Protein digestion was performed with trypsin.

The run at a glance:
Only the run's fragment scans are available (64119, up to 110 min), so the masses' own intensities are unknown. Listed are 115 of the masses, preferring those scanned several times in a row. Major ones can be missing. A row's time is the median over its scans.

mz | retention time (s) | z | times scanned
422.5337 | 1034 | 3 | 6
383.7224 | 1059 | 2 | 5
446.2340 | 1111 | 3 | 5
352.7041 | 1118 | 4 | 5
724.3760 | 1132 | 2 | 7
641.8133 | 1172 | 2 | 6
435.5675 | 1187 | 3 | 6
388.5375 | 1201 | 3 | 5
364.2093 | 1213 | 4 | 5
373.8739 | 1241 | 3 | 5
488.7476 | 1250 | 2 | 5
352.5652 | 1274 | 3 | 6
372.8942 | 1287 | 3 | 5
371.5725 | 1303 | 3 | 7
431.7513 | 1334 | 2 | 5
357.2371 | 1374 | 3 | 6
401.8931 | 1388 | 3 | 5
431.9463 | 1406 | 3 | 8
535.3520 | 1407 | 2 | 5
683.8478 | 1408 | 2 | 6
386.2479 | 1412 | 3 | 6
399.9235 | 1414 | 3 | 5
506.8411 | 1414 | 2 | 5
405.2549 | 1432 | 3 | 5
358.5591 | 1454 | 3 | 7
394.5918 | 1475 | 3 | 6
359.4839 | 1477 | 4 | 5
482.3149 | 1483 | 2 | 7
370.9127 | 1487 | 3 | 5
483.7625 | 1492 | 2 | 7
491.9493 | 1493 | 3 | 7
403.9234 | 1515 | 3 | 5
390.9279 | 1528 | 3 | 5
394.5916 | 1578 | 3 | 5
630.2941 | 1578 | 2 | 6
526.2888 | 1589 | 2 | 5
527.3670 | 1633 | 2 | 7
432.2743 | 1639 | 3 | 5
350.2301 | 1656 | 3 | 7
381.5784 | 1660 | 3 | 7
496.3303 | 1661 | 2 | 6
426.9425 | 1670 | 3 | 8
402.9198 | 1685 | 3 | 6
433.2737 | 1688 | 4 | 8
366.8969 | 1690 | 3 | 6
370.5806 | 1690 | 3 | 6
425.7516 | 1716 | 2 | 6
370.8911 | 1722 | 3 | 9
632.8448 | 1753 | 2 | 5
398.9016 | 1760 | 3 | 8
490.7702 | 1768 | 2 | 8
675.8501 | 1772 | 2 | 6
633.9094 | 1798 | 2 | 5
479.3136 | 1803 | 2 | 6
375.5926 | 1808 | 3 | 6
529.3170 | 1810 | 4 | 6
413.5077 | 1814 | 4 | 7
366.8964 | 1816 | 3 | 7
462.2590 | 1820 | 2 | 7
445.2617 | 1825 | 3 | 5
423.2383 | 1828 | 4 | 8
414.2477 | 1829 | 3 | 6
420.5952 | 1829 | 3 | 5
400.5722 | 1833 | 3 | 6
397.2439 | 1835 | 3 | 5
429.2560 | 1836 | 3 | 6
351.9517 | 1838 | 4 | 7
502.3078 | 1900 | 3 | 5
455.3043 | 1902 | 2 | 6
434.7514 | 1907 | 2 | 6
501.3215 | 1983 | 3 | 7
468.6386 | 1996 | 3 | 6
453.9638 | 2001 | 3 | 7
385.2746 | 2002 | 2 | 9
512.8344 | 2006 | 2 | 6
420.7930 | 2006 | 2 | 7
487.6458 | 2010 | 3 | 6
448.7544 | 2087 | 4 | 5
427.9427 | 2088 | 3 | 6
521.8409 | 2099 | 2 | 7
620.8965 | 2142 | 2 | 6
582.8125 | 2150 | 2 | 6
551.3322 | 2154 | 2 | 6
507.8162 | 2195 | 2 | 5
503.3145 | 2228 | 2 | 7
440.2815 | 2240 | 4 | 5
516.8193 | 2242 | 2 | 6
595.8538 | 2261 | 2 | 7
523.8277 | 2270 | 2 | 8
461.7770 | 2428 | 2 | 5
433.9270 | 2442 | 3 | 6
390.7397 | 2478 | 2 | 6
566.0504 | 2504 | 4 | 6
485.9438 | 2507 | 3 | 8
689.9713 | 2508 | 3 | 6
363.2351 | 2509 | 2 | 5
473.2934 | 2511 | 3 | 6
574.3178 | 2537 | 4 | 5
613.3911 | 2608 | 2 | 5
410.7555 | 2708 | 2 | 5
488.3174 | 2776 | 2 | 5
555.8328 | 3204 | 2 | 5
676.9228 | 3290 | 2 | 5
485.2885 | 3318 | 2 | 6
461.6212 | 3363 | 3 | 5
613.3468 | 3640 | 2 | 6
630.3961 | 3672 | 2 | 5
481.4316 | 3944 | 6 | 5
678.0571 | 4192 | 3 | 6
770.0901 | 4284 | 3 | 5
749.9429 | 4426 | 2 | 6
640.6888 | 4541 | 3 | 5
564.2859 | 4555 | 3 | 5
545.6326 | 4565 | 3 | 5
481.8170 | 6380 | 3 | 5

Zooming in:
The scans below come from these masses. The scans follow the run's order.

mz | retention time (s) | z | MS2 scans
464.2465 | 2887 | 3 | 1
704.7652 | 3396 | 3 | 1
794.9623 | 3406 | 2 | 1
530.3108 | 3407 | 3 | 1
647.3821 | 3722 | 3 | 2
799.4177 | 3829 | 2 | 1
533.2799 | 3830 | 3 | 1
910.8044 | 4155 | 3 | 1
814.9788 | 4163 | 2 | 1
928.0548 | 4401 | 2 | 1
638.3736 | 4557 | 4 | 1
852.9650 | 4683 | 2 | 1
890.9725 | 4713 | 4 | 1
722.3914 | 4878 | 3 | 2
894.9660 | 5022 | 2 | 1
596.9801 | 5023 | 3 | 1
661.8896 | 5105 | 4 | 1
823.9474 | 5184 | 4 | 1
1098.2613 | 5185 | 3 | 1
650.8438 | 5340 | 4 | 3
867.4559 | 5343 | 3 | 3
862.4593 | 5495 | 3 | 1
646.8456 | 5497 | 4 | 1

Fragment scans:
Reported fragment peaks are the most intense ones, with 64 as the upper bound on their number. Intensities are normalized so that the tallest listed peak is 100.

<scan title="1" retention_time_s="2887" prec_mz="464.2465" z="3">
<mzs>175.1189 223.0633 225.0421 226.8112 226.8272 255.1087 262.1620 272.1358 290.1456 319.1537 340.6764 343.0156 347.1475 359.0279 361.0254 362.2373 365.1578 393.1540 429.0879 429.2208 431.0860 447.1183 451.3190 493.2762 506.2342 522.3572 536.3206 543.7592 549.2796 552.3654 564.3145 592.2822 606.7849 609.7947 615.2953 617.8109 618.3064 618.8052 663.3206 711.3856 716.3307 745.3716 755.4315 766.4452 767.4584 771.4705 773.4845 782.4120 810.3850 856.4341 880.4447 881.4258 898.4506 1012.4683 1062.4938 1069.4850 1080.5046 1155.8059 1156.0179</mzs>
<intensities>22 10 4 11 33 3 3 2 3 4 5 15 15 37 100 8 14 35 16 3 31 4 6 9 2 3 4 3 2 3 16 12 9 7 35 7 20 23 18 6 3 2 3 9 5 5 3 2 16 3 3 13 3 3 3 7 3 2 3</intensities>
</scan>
Best hit: (+304.21)-GMAFAYRDR (very strong)
Peak annotations:
y1	175.1189
y2-H2O	272.1358
y2	290.1456
y5++	340.6764
b1	362.2373
y3-NH3	429.2208
b2	493.2762
int AYRD	506.2342
a3	536.3206
b3	564.3145
y4-NH3	592.2822
y5-NH3	663.3206
b4	711.3856
b5	782.4120
y6-NH3	810.3850
y7-H2O	880.4447
y7-NH3	881.4258
y7	898.4506
y8-NH3	1012.4683

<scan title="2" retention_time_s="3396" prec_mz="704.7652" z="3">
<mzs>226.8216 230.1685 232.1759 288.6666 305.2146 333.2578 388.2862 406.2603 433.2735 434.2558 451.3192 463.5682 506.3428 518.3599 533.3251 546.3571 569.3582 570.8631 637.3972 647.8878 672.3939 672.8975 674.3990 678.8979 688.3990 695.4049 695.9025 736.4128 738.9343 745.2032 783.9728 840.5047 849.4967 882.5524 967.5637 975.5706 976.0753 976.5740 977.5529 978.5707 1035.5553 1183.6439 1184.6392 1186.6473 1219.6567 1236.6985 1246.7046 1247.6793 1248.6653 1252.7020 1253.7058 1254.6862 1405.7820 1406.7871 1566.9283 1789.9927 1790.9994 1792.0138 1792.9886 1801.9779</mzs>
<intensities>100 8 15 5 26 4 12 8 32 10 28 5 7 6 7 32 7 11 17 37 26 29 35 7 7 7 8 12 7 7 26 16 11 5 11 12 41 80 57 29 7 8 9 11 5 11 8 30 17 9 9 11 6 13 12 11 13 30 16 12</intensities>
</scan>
Best hit: (+304.21)-QLPLTDEQK(+304.21)K(+304.21) (very strong)
Peak annotations:
whole tag	305.2146
b1	433.2735
y1	451.3192
y3++	506.3428
a2	518.3599
b2	546.3571
y4++	570.8631
y6++	678.8979
y8++	783.9728
y9++	840.5047
y8	1566.9283

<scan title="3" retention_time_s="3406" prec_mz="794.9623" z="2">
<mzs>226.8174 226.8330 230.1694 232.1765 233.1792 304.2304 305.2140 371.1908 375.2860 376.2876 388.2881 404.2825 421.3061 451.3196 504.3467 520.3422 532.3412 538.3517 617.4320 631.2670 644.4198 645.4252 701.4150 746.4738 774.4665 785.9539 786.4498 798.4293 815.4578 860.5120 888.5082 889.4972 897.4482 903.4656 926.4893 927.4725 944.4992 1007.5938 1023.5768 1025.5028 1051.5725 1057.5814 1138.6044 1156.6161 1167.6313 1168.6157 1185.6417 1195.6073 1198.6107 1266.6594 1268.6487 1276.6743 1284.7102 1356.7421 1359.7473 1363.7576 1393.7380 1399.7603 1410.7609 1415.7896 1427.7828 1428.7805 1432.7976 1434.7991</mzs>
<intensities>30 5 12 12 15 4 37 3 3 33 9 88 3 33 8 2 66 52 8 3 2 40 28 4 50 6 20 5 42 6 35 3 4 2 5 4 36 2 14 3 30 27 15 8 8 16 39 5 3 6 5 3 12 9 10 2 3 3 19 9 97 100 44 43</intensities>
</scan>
Best hit: (+304.21)-VQLENYSK(+304.21) (very strong)
Peak annotations:
whole tag	305.2140
int QLE	371.1908
a1	376.2876
b1	404.2825
y1	451.3196
a2	504.3467
y2-H2O	520.3422
b2	532.3412
y2	538.3517
a3	617.4320
b3	645.4252
y3	701.4150
a4	746.4738
b4	774.4665
precursor-H2O++	785.9539
precursor-NH3++	786.4498
y4-NH3	798.4293
y4	815.4578
a5	860.5120
b5	888.5082
y5-H2O	926.4893
y5-NH3	927.4725
y5	944.4992
a6	1023.5768
b6	1051.5725
y6	1057.5814
b7	1138.6044
y7-H2O	1167.6313
y7-NH3	1168.6157
y7	1185.6417

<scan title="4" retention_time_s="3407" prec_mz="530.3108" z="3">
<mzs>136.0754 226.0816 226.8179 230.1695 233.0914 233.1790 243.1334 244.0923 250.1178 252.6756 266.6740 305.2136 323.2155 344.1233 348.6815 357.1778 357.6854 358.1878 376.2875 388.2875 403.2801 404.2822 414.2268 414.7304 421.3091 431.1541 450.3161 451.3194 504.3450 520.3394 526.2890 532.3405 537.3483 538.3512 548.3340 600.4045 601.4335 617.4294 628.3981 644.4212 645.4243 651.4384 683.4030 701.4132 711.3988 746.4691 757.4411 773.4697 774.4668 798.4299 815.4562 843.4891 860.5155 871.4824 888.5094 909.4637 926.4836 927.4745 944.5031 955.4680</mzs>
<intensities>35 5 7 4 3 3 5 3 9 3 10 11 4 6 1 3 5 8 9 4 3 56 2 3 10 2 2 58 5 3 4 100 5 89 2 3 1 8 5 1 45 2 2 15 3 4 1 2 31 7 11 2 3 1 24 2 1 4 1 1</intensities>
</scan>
Same neutral mass as scan 3, in a different charge state and at about the same time. Recurring here: scan 3's b3, b4, b5, y1, y2, y3, y4 and y5.
Best hit: (+304.21)-VQLENYSK(+304.21) (very strong)
Peak annotations:
imm(Y)	136.0754
int EN-H2O	226.0816
int LE	243.1334
int EN	244.0923
whole tag	305.2136
int LEN	357.1778
a1	376.2875
b1	404.2822
y1	451.3194
a2	504.3450
y2-H2O	520.3394
b2	532.3405
y2	538.3512
a3	617.4294
b3-NH3	628.3981
b3	645.4243
y3-H2O	683.4030
y3	701.4132
a4	746.4691
b4-NH3	757.4411
b4	774.4668
y4-NH3	798.4299
y4	815.4562
a5	860.5155
b5-NH3	871.4824
b5	888.5094
y5-H2O	926.4836
y5-NH3	927.4745
y5	944.5031

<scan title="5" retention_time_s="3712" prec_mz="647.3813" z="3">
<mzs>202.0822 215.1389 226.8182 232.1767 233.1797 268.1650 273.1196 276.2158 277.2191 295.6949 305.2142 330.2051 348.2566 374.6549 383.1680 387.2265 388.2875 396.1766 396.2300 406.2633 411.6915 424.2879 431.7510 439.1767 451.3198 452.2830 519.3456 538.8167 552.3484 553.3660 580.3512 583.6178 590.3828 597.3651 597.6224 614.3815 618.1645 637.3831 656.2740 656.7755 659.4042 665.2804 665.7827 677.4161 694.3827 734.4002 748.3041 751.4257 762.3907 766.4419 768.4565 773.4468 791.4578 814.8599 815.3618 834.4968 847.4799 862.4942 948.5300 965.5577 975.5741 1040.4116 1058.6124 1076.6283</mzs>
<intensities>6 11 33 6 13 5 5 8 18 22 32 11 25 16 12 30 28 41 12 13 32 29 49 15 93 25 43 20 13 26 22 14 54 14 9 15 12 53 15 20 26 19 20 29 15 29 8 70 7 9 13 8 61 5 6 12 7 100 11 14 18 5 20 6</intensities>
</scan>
Best hit: (+304.21)-TIASNAITINGEK(+304.21) (very strong)
Peak annotations:
int SN	202.0822
int IT	215.1389
int ASN	273.1196
whole tag	305.2142
b1	406.2633
y1	451.3198
b2	519.3456
b3	590.3828
y3	637.3831
b4-H2O	659.4042
b4	677.4161
y4-NH3	734.4002
y4	751.4257
b5-H2O	773.4468
b5	791.4578
a6	834.4968
y5-NH3	847.4799
b6	862.4942
y6-NH3	948.5300
y6	965.5577
b7	975.5741
b8-H2O	1058.6124
b8	1076.6283

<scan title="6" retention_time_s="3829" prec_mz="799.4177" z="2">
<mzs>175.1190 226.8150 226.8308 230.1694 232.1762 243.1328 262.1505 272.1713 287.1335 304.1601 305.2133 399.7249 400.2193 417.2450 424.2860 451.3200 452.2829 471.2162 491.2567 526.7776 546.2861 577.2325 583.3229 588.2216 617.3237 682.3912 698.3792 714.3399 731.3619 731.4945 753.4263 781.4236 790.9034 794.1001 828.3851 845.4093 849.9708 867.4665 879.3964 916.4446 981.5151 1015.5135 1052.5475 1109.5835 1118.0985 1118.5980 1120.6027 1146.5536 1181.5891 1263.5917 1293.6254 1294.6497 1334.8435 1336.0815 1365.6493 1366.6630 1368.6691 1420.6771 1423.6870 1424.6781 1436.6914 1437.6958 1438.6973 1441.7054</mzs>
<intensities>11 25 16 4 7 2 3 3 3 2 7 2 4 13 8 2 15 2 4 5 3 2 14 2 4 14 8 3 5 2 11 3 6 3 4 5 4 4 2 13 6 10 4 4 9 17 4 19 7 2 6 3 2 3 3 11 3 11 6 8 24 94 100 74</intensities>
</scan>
Best hit: (+304.21)-FMVANNAELER (very strong)
Peak annotations:
y1	175.1190
y2-NH3	287.1335
y2	304.1601
whole tag	305.2133
y3-NH3	400.2193
y3	417.2450
a1	424.2860
b1	452.2829
y4	546.2861
b2	583.3229
y5	617.3237
b3	682.3912
y6-NH3	714.3399
y6	731.3619
b4	753.4263
precursor-NH3++	790.9034
y7-NH3	828.3851
y7	845.4093
b5	867.4665
y8	916.4446
b6	981.5151
y9	1015.5135
b7	1052.5475
y10	1146.5536
b8	1181.5891

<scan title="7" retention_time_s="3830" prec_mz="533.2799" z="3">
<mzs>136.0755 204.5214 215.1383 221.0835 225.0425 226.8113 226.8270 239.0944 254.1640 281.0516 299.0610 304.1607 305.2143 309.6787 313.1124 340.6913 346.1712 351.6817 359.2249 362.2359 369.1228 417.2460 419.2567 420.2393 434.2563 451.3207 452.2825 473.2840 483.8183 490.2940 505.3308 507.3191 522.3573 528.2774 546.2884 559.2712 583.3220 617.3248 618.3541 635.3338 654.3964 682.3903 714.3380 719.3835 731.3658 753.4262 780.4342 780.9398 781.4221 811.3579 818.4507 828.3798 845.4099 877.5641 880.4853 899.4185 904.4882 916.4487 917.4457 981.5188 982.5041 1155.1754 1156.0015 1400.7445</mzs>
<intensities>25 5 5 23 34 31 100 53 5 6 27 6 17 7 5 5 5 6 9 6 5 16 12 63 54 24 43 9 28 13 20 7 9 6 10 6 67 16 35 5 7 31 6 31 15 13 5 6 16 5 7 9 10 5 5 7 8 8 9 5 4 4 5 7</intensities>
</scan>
Same neutral mass as scan 6, in a different charge state and at about the same time. Shared peaks include scan 6's b6, y2, y3, y4, y5, y6, y7 and y8.
Best hit: (+304.21)-FMVANNAELER (very strong)
Peak annotations:
y2	304.1607
whole tag	305.2143
y3	417.2460
b1	452.2825
y4-H2O	528.2774
y4	546.2884
b2	583.3220
y5	617.3248
a3	654.3964
b3	682.3903
y6-NH3	714.3380
y6	731.3658
b4	753.4262
y7-NH3	828.3798
y7	845.4099
y8-NH3	899.4185
y8	916.4487
y8 isotope	917.4457
b6	981.5188

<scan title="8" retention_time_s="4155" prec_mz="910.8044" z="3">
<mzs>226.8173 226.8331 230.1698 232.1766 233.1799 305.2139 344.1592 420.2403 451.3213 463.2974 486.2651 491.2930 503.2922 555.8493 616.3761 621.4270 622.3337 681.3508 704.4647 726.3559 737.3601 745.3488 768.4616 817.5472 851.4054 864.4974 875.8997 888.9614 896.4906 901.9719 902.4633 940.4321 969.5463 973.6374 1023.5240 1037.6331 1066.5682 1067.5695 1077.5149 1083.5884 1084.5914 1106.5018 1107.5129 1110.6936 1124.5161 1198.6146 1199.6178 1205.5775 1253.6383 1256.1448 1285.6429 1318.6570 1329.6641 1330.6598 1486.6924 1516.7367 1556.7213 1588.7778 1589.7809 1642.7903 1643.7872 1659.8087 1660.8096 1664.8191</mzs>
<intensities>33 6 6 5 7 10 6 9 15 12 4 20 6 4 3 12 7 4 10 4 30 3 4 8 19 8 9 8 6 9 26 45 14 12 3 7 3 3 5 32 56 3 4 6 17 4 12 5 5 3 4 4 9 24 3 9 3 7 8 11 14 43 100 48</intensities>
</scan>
Best hit: (+304.21)-DFGGSGDPSPYTAHGVLM(+15.99)GIK(+304.21) (very strong)
Peak annotations:
whole tag	305.2139
b1	420.2403
y1	451.3213
y3	621.4270
b4	681.3508
y4-CH4SO	704.4647
y4	768.4616
y5-CH4SO	817.5472
b15++	875.8997
b7	940.4321
y7-CH4SO	973.6374
y7	1037.6331
b9-H2O	1106.5018
b9-H2O isotope	1107.5129
y8-CH4SO	1110.6936
b9	1124.5161
b13	1556.7213
Looks chimeric with: (+304.21)-WMDNPQQLNTLR, 2+, precursor 910.47. Ions: y4 503.2922, y5 616.3761, b2 622.3337, b3 737.3601, b4 851.4054, y8 969.5463, y9 1083.5884, y10 1198.6146, y11 1329.6641

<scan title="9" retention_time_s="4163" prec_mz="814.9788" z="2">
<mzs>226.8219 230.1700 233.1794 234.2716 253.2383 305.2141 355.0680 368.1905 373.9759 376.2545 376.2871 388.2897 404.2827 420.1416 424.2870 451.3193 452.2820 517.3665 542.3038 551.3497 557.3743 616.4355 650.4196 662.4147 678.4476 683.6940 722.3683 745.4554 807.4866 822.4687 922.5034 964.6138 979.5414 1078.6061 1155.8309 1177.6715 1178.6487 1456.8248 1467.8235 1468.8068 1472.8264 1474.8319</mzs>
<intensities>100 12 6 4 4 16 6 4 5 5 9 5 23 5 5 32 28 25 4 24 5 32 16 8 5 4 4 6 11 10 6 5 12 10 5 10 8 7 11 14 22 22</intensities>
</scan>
Best hit: (+304.21)-FVVGDENLK(+304.21) (very strong)
Peak annotations:
whole tag	305.2141
a1	424.2870
y1	451.3193
b1	452.2820
b2	551.3497
b3	650.4196
y3	678.4476
y4	807.4866
b5	822.4687
y6	979.5414
y7	1078.6061
y8	1177.6715
b8	1178.6487

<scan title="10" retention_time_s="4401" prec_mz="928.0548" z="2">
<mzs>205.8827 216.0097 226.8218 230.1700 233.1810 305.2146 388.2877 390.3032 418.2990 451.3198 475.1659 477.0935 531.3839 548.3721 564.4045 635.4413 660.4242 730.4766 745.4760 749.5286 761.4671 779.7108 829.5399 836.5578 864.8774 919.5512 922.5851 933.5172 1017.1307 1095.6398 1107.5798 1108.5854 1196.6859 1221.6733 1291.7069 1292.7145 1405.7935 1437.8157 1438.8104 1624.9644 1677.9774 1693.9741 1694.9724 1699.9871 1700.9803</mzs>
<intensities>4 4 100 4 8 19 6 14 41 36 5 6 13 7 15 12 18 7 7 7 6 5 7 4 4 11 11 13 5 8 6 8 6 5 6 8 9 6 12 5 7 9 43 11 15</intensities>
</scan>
Best hit: (+304.21)-IIETGDSSLALK(+304.21) (very strong)
Peak annotations:
whole tag	305.2146
a1	390.3032
b1	418.2990
y1	451.3198
b2	531.3839
y2	564.4045
y3	635.4413
b3	660.4242
b4	761.4671
precursor-NH3++	919.5512
y6	922.5851
b6	933.5172
b8	1107.5798
b8 isotope	1108.5854
b10	1291.7069
b10 isotope	1292.7145
y11	1437.8157

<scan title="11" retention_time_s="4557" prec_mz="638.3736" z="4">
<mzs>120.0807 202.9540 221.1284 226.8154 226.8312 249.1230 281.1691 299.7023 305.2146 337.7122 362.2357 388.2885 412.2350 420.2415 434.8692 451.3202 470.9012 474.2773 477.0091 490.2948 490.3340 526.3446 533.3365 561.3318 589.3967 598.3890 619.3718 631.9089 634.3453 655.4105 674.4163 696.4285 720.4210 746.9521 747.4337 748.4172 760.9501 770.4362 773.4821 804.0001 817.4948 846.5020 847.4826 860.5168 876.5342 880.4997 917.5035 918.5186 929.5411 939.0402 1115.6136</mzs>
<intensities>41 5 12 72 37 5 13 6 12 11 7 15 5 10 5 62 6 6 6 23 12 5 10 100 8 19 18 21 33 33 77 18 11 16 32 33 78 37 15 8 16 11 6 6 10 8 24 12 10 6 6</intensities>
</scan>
Best hit: (+304.21)-GQALVGK(+304.21)EEIFN(+0.98)GFK(+304.21) (very strong)
Peak annotations:
imm(F)	120.0807
whole tag	305.2146
b1	362.2357
y1	451.3202
b2	490.2948
int GK(+304.21)	490.3340
a3	533.3365
b3	561.3318
int VGK(+304.21)	589.3967
y2	598.3890
int GK(+304.21)E	619.3718
b7++	631.9089
y3	655.4105
b4	674.4163
b8++	696.4285
int GK(+304.21)EE	748.4172
b9++	760.9501
y4	770.4362
b5	773.4821
b10++	817.4948
y10-H2O++	880.4997
y5	917.5035
y11++	939.0402

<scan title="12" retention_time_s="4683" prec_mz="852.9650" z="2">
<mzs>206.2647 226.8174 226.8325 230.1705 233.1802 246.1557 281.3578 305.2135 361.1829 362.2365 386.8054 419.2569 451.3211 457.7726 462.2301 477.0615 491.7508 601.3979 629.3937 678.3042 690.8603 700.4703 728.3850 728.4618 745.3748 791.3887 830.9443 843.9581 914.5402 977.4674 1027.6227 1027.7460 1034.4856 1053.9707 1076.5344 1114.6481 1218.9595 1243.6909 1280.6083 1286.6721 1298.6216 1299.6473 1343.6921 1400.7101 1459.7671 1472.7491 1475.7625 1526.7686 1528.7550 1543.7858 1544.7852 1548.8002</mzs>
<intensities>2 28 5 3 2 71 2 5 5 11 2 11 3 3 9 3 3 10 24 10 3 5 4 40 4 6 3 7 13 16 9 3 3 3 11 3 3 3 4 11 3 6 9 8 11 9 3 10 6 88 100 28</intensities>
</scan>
Best hit: (+304.21)-GGPIVWISETDAR (very strong)
Peak annotations:
y2	246.1557
whole tag	305.2135
y3	361.1829
b1	362.2365
b2	419.2569
y4	462.2301
a4	601.3979
b4	629.3937
y6	678.3042
a5	700.4703
b5	728.4618
y7	791.3887
precursor-H2O++	843.9581
b6	914.5402
y8	977.4674
b7	1027.6227
y9	1076.5344
b8	1114.6481
b9	1243.6909
y11	1286.6721
y12	1343.6921
b11	1459.7671

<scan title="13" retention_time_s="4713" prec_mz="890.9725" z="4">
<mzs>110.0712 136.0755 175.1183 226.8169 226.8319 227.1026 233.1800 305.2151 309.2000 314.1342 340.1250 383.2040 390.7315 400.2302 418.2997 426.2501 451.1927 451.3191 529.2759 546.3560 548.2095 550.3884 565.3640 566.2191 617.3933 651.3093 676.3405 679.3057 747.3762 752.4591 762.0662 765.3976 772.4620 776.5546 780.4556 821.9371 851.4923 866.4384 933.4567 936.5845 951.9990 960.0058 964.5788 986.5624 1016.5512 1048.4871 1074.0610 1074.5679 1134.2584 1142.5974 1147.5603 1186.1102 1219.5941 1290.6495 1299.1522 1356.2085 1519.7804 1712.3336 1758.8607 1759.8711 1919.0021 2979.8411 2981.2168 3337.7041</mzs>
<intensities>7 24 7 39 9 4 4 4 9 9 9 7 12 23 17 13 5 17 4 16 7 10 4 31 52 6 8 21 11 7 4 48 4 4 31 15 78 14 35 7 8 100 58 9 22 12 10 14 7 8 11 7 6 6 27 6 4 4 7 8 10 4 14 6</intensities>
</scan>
Best hit: (+304.21)-LQAYALPESHDIPQNK(+304.21)VDWAFEPQR (very strong)
Peak annotations:
imm(H)	110.0712
imm(Y)	136.0755
y1	175.1183
int PE	227.1026
whole tag	305.2151
int PES	314.1342
int SHD	340.1250
y3-NH3	383.2040
y3	400.2302
b1	418.2997
int PESH	451.1927
y4	529.2759
b2	546.3560
int PESHD	566.2191
b3	617.3933
y5	676.3405
int PESHDI	679.3057
y6	747.3762
a4	752.4591
y16+++	762.0662
b11++	765.3976
int PQNK(+304.21)	772.4620
b4	780.4556
b12++	821.9371
b5	851.4923
y19+++	866.4384
y7	933.4567
a6	936.5845
y13++	960.0058
b6	964.5788
int PQNK(+304.21)VD	986.5624
y14++	1016.5512
y8	1048.4871
y15++	1074.0610
y15++ isotope	1074.5679
y16++	1142.5974
y9	1147.5603
y17++	1186.1102
y19-NH3++	1290.6495
y19++	1299.1522
y13	1919.0021

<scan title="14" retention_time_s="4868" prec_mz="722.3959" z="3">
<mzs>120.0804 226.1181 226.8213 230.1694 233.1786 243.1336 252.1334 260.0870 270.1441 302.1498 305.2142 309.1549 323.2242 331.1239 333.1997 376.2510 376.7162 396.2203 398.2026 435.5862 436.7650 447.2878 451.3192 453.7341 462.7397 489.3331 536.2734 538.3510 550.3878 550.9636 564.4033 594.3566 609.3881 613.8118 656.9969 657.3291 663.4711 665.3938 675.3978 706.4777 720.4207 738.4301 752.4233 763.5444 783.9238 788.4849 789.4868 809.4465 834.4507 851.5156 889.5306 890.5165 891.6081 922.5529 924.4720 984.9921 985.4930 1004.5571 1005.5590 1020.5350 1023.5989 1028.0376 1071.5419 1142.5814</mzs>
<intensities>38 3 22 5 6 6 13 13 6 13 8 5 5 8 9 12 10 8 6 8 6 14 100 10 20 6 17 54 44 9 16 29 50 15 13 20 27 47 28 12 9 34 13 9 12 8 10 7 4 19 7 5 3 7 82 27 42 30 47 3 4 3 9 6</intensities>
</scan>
Best hit: (+304.21)-AAFASGDFATALEASK(+304.21) (very strong)
Peak annotations:
imm(F)	120.0804
int LE	243.1336
int SGD	260.0870
whole tag	305.2142
int ASGD	331.1239
b1	376.2510
b2	447.2878
y1	451.3192
y2	538.3510
b3	594.3566
y3	609.3881
b4	665.3938
y4-H2O	720.4207
y4	738.4301
b5	752.4233
b6	809.4465
y5	851.5156
y6	922.5529
b7	924.4720
y7	1023.5989
b8	1071.5419
b9	1142.5814
Looks chimeric with: (+304.21)-ALADITDPATGAVIVK(+304.21), 3+, precursor 721.77. Ions: b2 489.3331, y2 550.3878, y3 663.4711, b4 675.3978, b5 788.4849, b6 889.5306, b7 1004.5571

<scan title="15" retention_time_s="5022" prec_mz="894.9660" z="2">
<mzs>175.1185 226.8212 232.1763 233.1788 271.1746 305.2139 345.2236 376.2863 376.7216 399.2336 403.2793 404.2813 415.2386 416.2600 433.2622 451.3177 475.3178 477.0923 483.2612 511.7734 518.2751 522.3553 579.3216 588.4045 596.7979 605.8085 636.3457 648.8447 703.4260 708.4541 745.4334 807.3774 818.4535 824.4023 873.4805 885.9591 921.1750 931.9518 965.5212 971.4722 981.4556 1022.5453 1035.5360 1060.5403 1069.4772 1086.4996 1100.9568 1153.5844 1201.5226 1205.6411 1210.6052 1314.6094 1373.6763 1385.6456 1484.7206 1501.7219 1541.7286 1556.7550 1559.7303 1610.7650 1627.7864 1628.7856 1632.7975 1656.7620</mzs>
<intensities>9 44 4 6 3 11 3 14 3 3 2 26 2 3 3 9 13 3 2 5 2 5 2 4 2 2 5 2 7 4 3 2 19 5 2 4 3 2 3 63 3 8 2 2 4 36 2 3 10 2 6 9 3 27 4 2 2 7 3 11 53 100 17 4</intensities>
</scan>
Best hit: (+304.21)-VALDDFGMGYAGLR (very strong)
Peak annotations:
y1	175.1185
y2-NH3	271.1746
whole tag	305.2139
y3	345.2236
a1	376.2863
y4-NH3	399.2336
b1	404.2813
y4	416.2600
b2	475.3178
y5	579.3216
b3	588.4045
y6	636.3457
b4	703.4260
y8-NH3	807.3774
b5	818.4535
y8	824.4023
precursor-H2O++	885.9591
b6	965.5212
y9	971.4722
b7	1022.5453
y10-NH3	1069.4772
y10	1086.4996
b8	1153.5844
y11	1201.5226
b9	1210.6052
y12	1314.6094
b10	1373.6763
y13	1385.6456
b12	1501.7219

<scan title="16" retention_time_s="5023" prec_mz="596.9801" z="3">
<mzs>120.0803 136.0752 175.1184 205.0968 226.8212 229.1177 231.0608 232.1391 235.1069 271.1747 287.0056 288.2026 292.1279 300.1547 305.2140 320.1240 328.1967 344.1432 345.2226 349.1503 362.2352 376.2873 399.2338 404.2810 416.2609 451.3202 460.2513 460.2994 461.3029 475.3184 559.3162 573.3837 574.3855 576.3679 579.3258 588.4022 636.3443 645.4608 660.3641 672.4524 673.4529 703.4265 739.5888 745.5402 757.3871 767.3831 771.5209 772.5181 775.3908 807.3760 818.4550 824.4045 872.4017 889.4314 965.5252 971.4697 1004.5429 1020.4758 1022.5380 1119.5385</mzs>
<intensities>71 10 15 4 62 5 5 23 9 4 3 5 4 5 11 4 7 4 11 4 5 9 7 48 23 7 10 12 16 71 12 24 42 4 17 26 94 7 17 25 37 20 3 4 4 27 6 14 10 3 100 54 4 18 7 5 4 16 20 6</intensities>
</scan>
The same neutral mass as scan 15, at another charge and at about the same time. Shared peaks include scan 15's b7, y1, y3, y4, y5, y6, y8 and y9.
Best hit: (+304.21)-VALDDFGMGYAGLR (very strong)
Peak annotations:
imm(F)	120.0803
imm(Y)	136.0752
y1	175.1184
int FG	205.0968
int LD	229.1177
int DD	231.0608
int YA	235.1069
y2-NH3	271.1747
y2	288.2026
int GYA	292.1279
int ALD	300.1547
whole tag	305.2140
int DFG	320.1240
y3-NH3	328.1967
int LDD	344.1432
y3	345.2226
int GYAG	349.1503
a1	376.2873
y4-NH3	399.2338
b1	404.2810
y4	416.2609
b2	475.3184
y5	579.3258
b3	588.4022
y6	636.3443
b4	703.4265
y7	767.3831
y8-NH3	807.3760
b5	818.4550
y8	824.4045
b6	965.5252
y9	971.4697
b7-H2O	1004.5429
b7	1022.5380

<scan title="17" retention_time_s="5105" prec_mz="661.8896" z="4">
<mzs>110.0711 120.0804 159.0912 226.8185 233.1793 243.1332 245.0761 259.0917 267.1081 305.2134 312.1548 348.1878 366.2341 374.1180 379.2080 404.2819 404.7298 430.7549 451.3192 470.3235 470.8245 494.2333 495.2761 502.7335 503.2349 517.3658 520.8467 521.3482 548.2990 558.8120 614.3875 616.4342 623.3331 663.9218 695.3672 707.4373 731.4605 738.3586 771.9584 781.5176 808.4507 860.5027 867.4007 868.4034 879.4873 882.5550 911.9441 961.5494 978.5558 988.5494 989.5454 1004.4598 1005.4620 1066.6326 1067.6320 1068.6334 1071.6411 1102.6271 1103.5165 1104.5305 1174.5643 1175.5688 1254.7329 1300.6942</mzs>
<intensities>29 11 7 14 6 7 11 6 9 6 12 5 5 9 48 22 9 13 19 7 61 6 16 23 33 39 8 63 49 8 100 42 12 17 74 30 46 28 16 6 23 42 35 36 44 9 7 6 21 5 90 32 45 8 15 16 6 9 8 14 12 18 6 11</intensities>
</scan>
Best hit: (+304.21)-VIVDEELESVWTGK(+304.21)K(+304.21) (very strong)
Peak annotations:
imm(W)	159.0912
int EL	243.1332
int DE	245.0761
int EE	259.0917
whole tag	305.2134
int DEE	374.1180
b1	404.2819
y1	451.3192
y3++	470.8245
b2	517.3658
y4++	521.3482
y5++	614.3875
b3	616.4342
y6++	663.9218
y7++	707.4373
b4	731.4605
y8++	771.9584
b5	860.5027
a6	961.5494
b6	989.5454
b7	1102.6271
b9-H2O	1300.6942

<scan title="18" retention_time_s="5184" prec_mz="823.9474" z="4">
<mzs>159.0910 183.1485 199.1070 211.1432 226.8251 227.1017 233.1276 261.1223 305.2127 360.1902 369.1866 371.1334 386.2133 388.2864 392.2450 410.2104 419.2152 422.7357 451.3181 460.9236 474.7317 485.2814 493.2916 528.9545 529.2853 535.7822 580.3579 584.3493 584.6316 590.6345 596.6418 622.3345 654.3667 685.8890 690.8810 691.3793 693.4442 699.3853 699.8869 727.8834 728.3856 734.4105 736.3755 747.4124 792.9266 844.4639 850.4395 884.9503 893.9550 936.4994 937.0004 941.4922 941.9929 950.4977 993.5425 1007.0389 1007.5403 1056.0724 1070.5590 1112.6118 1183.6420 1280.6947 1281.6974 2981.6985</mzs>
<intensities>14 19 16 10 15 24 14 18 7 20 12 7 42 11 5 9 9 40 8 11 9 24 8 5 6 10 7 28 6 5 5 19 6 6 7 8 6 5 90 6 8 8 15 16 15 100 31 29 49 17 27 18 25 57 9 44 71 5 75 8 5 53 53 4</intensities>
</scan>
Best hit: (+304.21)-STENTEK(+304.21)WDSLLPLPEPYVVPGGR (very strong)
Peak annotations:
imm(W)	159.0910
int LP-CO	183.1485
int PE-CO	199.1070
int LP	211.1432
int PE	227.1017
int PY-CO	233.1276
int PY	261.1223
whole tag	305.2127
int PYV	360.1902
y4-NH3	369.1866
y4	386.2133
b1	392.2450
y8++	422.7357
y5	485.2814
b2	493.2916
y10++	535.7822
y6	584.3493
b3	622.3345
b7-H2O++	690.8810
b7-NH3++	691.3793
b7++	699.8869
int K(+304.21)WD	734.4105
b4	736.3755
y7	747.4124
b8++	792.9266
y8	844.4639
b9++	850.4395
b10-H2O++	884.9503
b10++	893.9550
b11-H2O++	941.4922
b11-NH3++	941.9929
b11++	950.4977
b12++	1007.0389
b12++ isotope	1007.5403
y10	1070.5590
y11	1183.6420
y12	1280.6947
y12 isotope	1281.6974

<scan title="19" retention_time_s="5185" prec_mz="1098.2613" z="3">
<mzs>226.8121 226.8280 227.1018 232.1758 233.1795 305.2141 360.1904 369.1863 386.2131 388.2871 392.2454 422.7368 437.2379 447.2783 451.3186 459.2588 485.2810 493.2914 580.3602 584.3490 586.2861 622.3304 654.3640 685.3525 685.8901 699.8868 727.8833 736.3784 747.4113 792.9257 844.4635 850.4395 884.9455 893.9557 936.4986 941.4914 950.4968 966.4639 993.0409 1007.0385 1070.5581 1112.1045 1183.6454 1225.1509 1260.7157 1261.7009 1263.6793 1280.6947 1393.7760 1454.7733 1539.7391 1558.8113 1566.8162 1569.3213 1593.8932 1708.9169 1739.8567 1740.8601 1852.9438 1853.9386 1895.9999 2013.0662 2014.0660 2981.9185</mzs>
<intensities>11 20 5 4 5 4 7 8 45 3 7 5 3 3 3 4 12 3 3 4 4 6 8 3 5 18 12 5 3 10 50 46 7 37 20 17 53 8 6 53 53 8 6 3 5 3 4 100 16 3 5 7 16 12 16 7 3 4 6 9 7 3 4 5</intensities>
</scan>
The same neutral mass as scan 18, in a different charge state and at about the same time. Shared peaks include that scan's y5, y6, y7, y8, y8++, y10, y11 and y12.
Best hit: (+304.21)-STENTEK(+304.21)WDSLLPLPEPYVVPGGR (very strong)
Peak annotations:
int PE	227.1018
whole tag	305.2141
int PYV	360.1904
y4-NH3	369.1863
y4	386.2131
b1	392.2454
y8++	422.7368
int PLPE	437.2379
int PYVV	459.2588
y5	485.2810
b2	493.2914
y6	584.3490
int PEPYV	586.2861
b3	622.3304
int PEPYVV	685.3525
b7++	699.8868
b4	736.3784
y7	747.4113
b8++	792.9257
y8	844.4635
b9++	850.4395
b10-H2O++	884.9455
b10++	893.9557
b11-H2O++	941.4914
b11++	950.4968
b6	966.4639
b12++	1007.0385
y10	1070.5581
b14++	1112.1045
y11	1183.6454
b16++	1225.1509
y12-NH3	1263.6793
y12	1280.6947
y13	1393.7760
y15	1593.8932
y16	1708.9169
b12	2013.0662
b12 isotope	2014.0660

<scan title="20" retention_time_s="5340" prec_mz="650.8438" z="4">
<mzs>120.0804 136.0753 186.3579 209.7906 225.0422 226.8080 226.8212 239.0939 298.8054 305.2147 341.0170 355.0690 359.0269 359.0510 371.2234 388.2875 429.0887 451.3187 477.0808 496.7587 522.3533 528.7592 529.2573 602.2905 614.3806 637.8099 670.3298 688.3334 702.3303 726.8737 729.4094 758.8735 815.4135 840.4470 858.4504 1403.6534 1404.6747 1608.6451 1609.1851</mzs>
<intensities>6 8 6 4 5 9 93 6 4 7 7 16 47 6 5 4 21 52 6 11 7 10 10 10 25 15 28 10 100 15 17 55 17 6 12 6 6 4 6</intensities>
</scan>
Best hit: (+304.21)-RGFEM(+15.99)DFAELLLEDYK(+304.21) (very strong)
Peak annotations:
imm(F)	120.0804
imm(Y)	136.0753
whole tag	305.2147
y1	451.3187
b6++	528.7592
b6++ isotope	529.2573
b7++	602.2905
y2	614.3806
b8++	637.8099
b9++	702.3303
y3	729.4094
b10++	758.8735
b11++	815.4135
y4-H2O	840.4470
y4	858.4504
b9	1403.6534

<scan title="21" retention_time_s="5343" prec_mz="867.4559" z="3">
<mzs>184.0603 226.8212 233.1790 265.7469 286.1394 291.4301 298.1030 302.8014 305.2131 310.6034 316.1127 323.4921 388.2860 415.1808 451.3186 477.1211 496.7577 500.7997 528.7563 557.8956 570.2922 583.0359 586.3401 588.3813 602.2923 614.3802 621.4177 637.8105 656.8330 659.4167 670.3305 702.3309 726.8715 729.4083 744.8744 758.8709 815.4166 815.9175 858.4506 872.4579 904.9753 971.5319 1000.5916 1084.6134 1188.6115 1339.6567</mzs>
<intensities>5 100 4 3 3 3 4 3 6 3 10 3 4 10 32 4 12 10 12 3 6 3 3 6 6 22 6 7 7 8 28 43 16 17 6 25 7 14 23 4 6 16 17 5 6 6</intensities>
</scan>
Same neutral mass as scan 20, in a different charge state and at about the same time. Shared peaks include scan 20's b8++, b9++, b10++, b11++, y1, y2, y3 and y4.
Best hit: (+304.21)-RGFEM(+15.99)DFAELLLEDYK(+304.21) (very strong)
Peak annotations:
whole tag	305.2131
y1	451.3186
b6++	528.7563
b7++	602.2923
y2	614.3802
b8++	637.8105
b9++	702.3309
y3	729.4083
b10++	758.8709
b11++	815.4166
y4	858.4506
y5	971.5319
y6	1084.6134
b9-CH4SO	1339.6567

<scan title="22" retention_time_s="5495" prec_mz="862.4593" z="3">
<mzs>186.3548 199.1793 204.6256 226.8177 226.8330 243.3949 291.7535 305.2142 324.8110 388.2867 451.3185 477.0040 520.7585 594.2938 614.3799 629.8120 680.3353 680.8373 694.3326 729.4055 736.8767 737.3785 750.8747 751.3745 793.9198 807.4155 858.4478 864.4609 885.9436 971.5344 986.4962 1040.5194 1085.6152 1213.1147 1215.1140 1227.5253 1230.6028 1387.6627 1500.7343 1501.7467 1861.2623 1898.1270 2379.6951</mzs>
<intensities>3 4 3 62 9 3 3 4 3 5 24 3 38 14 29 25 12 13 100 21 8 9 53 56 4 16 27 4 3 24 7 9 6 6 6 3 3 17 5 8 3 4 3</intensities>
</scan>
Best hit: (+304.21)-RGFEMDFAELLLEDYK(+304.21) via the M+1 peak (very strong)
Peak annotations:
whole tag	305.2142
y1	451.3185
b6++	520.7585
b7++	594.2938
y2	614.3799
b8++	629.8120
b9++	694.3326
y3	729.4055
b10++	750.8747
b10++ isotope	751.3745
b11++	807.4155
y4	858.4478
y5	971.5344
b6	1040.5194
b9	1387.6627
b10	1500.7343
b10 isotope	1501.7467

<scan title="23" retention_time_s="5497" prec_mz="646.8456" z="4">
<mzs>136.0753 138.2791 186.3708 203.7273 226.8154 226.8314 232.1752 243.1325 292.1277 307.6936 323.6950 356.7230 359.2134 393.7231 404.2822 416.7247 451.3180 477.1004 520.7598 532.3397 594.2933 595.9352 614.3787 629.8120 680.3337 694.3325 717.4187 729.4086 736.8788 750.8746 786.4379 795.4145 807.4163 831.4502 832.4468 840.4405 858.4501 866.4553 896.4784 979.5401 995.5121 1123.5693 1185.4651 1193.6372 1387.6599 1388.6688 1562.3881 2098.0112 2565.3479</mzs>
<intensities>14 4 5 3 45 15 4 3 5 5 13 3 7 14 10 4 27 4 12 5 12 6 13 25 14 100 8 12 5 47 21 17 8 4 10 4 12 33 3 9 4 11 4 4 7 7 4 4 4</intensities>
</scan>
Against scan 21, the neutral mass is about 15.99 Da lighter. Recurring here: that scan's y1, y2, y3 and y4. Shifted by that mass, divided by the ion's charge: scan 21's b6++ to 520.7598, b7++ to 594.2933, b8++ to 629.8120, b9++ to 694.3325, b10++ to 750.8746.
Best hit: (+304.21)-RGFEMDFAELLLEDYK(+304.21) (very strong)
Peak annotations:
imm(Y)	136.0753
int EL	243.1325
y2++	307.6936
y1	451.3180
b6++	520.7598
b7++	594.2933
y2	614.3787
b8++	629.8120
b9++	694.3325
y3	729.4086
b10++	750.8746
b11++	807.4163
y4-H2O	840.4405
y4	858.4501
b9	1387.6599
b9 isotope	1388.6688

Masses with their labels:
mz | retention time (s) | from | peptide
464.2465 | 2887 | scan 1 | (+304.21)-GMAFAYRDR
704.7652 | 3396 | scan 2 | (+304.21)-QLPLTDEQK(+304.21)K(+304.21)
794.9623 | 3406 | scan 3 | (+304.21)-VQLENYSK(+304.21)
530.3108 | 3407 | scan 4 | (+304.21)-VQLENYSK(+304.21)
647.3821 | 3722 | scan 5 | (+304.21)-TIASNAITINGEK(+304.21)
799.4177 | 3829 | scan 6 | (+304.21)-FMVANNAELER
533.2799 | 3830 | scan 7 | (+304.21)-FMVANNAELER
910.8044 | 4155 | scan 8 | (+304.21)-DFGGSGDPSPYTAHGVLM(+15.99)GIK(+304.21)
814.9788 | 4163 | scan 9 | (+304.21)-FVVGDENLK(+304.21)
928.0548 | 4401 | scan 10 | (+304.21)-IIETGDSSLALK(+304.21)
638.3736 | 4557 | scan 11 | (+304.21)-GQALVGK(+304.21)EEIFN(+0.98)GFK(+304.21)
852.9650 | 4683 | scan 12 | (+304.21)-GGPIVWISETDAR
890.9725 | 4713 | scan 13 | (+304.21)-LQAYALPESHDIPQNK(+304.21)VDWAFEPQR
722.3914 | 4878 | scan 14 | (+304.21)-AAFASGDFATALEASK(+304.21)
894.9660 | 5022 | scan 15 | (+304.21)-VALDDFGMGYAGLR
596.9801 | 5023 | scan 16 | (+304.21)-VALDDFGMGYAGLR
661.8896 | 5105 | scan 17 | (+304.21)-VIVDEELESVWTGK(+304.21)K(+304.21)
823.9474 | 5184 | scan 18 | (+304.21)-STENTEK(+304.21)WDSLLPLPEPYVVPGGR
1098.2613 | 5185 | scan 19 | (+304.21)-STENTEK(+304.21)WDSLLPLPEPYVVPGGR
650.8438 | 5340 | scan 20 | (+304.21)-RGFEM(+15.99)DFAELLLEDYK(+304.21)
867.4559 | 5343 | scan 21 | (+304.21)-RGFEM(+15.99)DFAELLLEDYK(+304.21)
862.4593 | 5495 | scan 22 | (+304.21)-RGFEMDFAELLLEDYK(+304.21) via the M+1 peak
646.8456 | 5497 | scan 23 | (+304.21)-RGFEMDFAELLLEDYK(+304.21)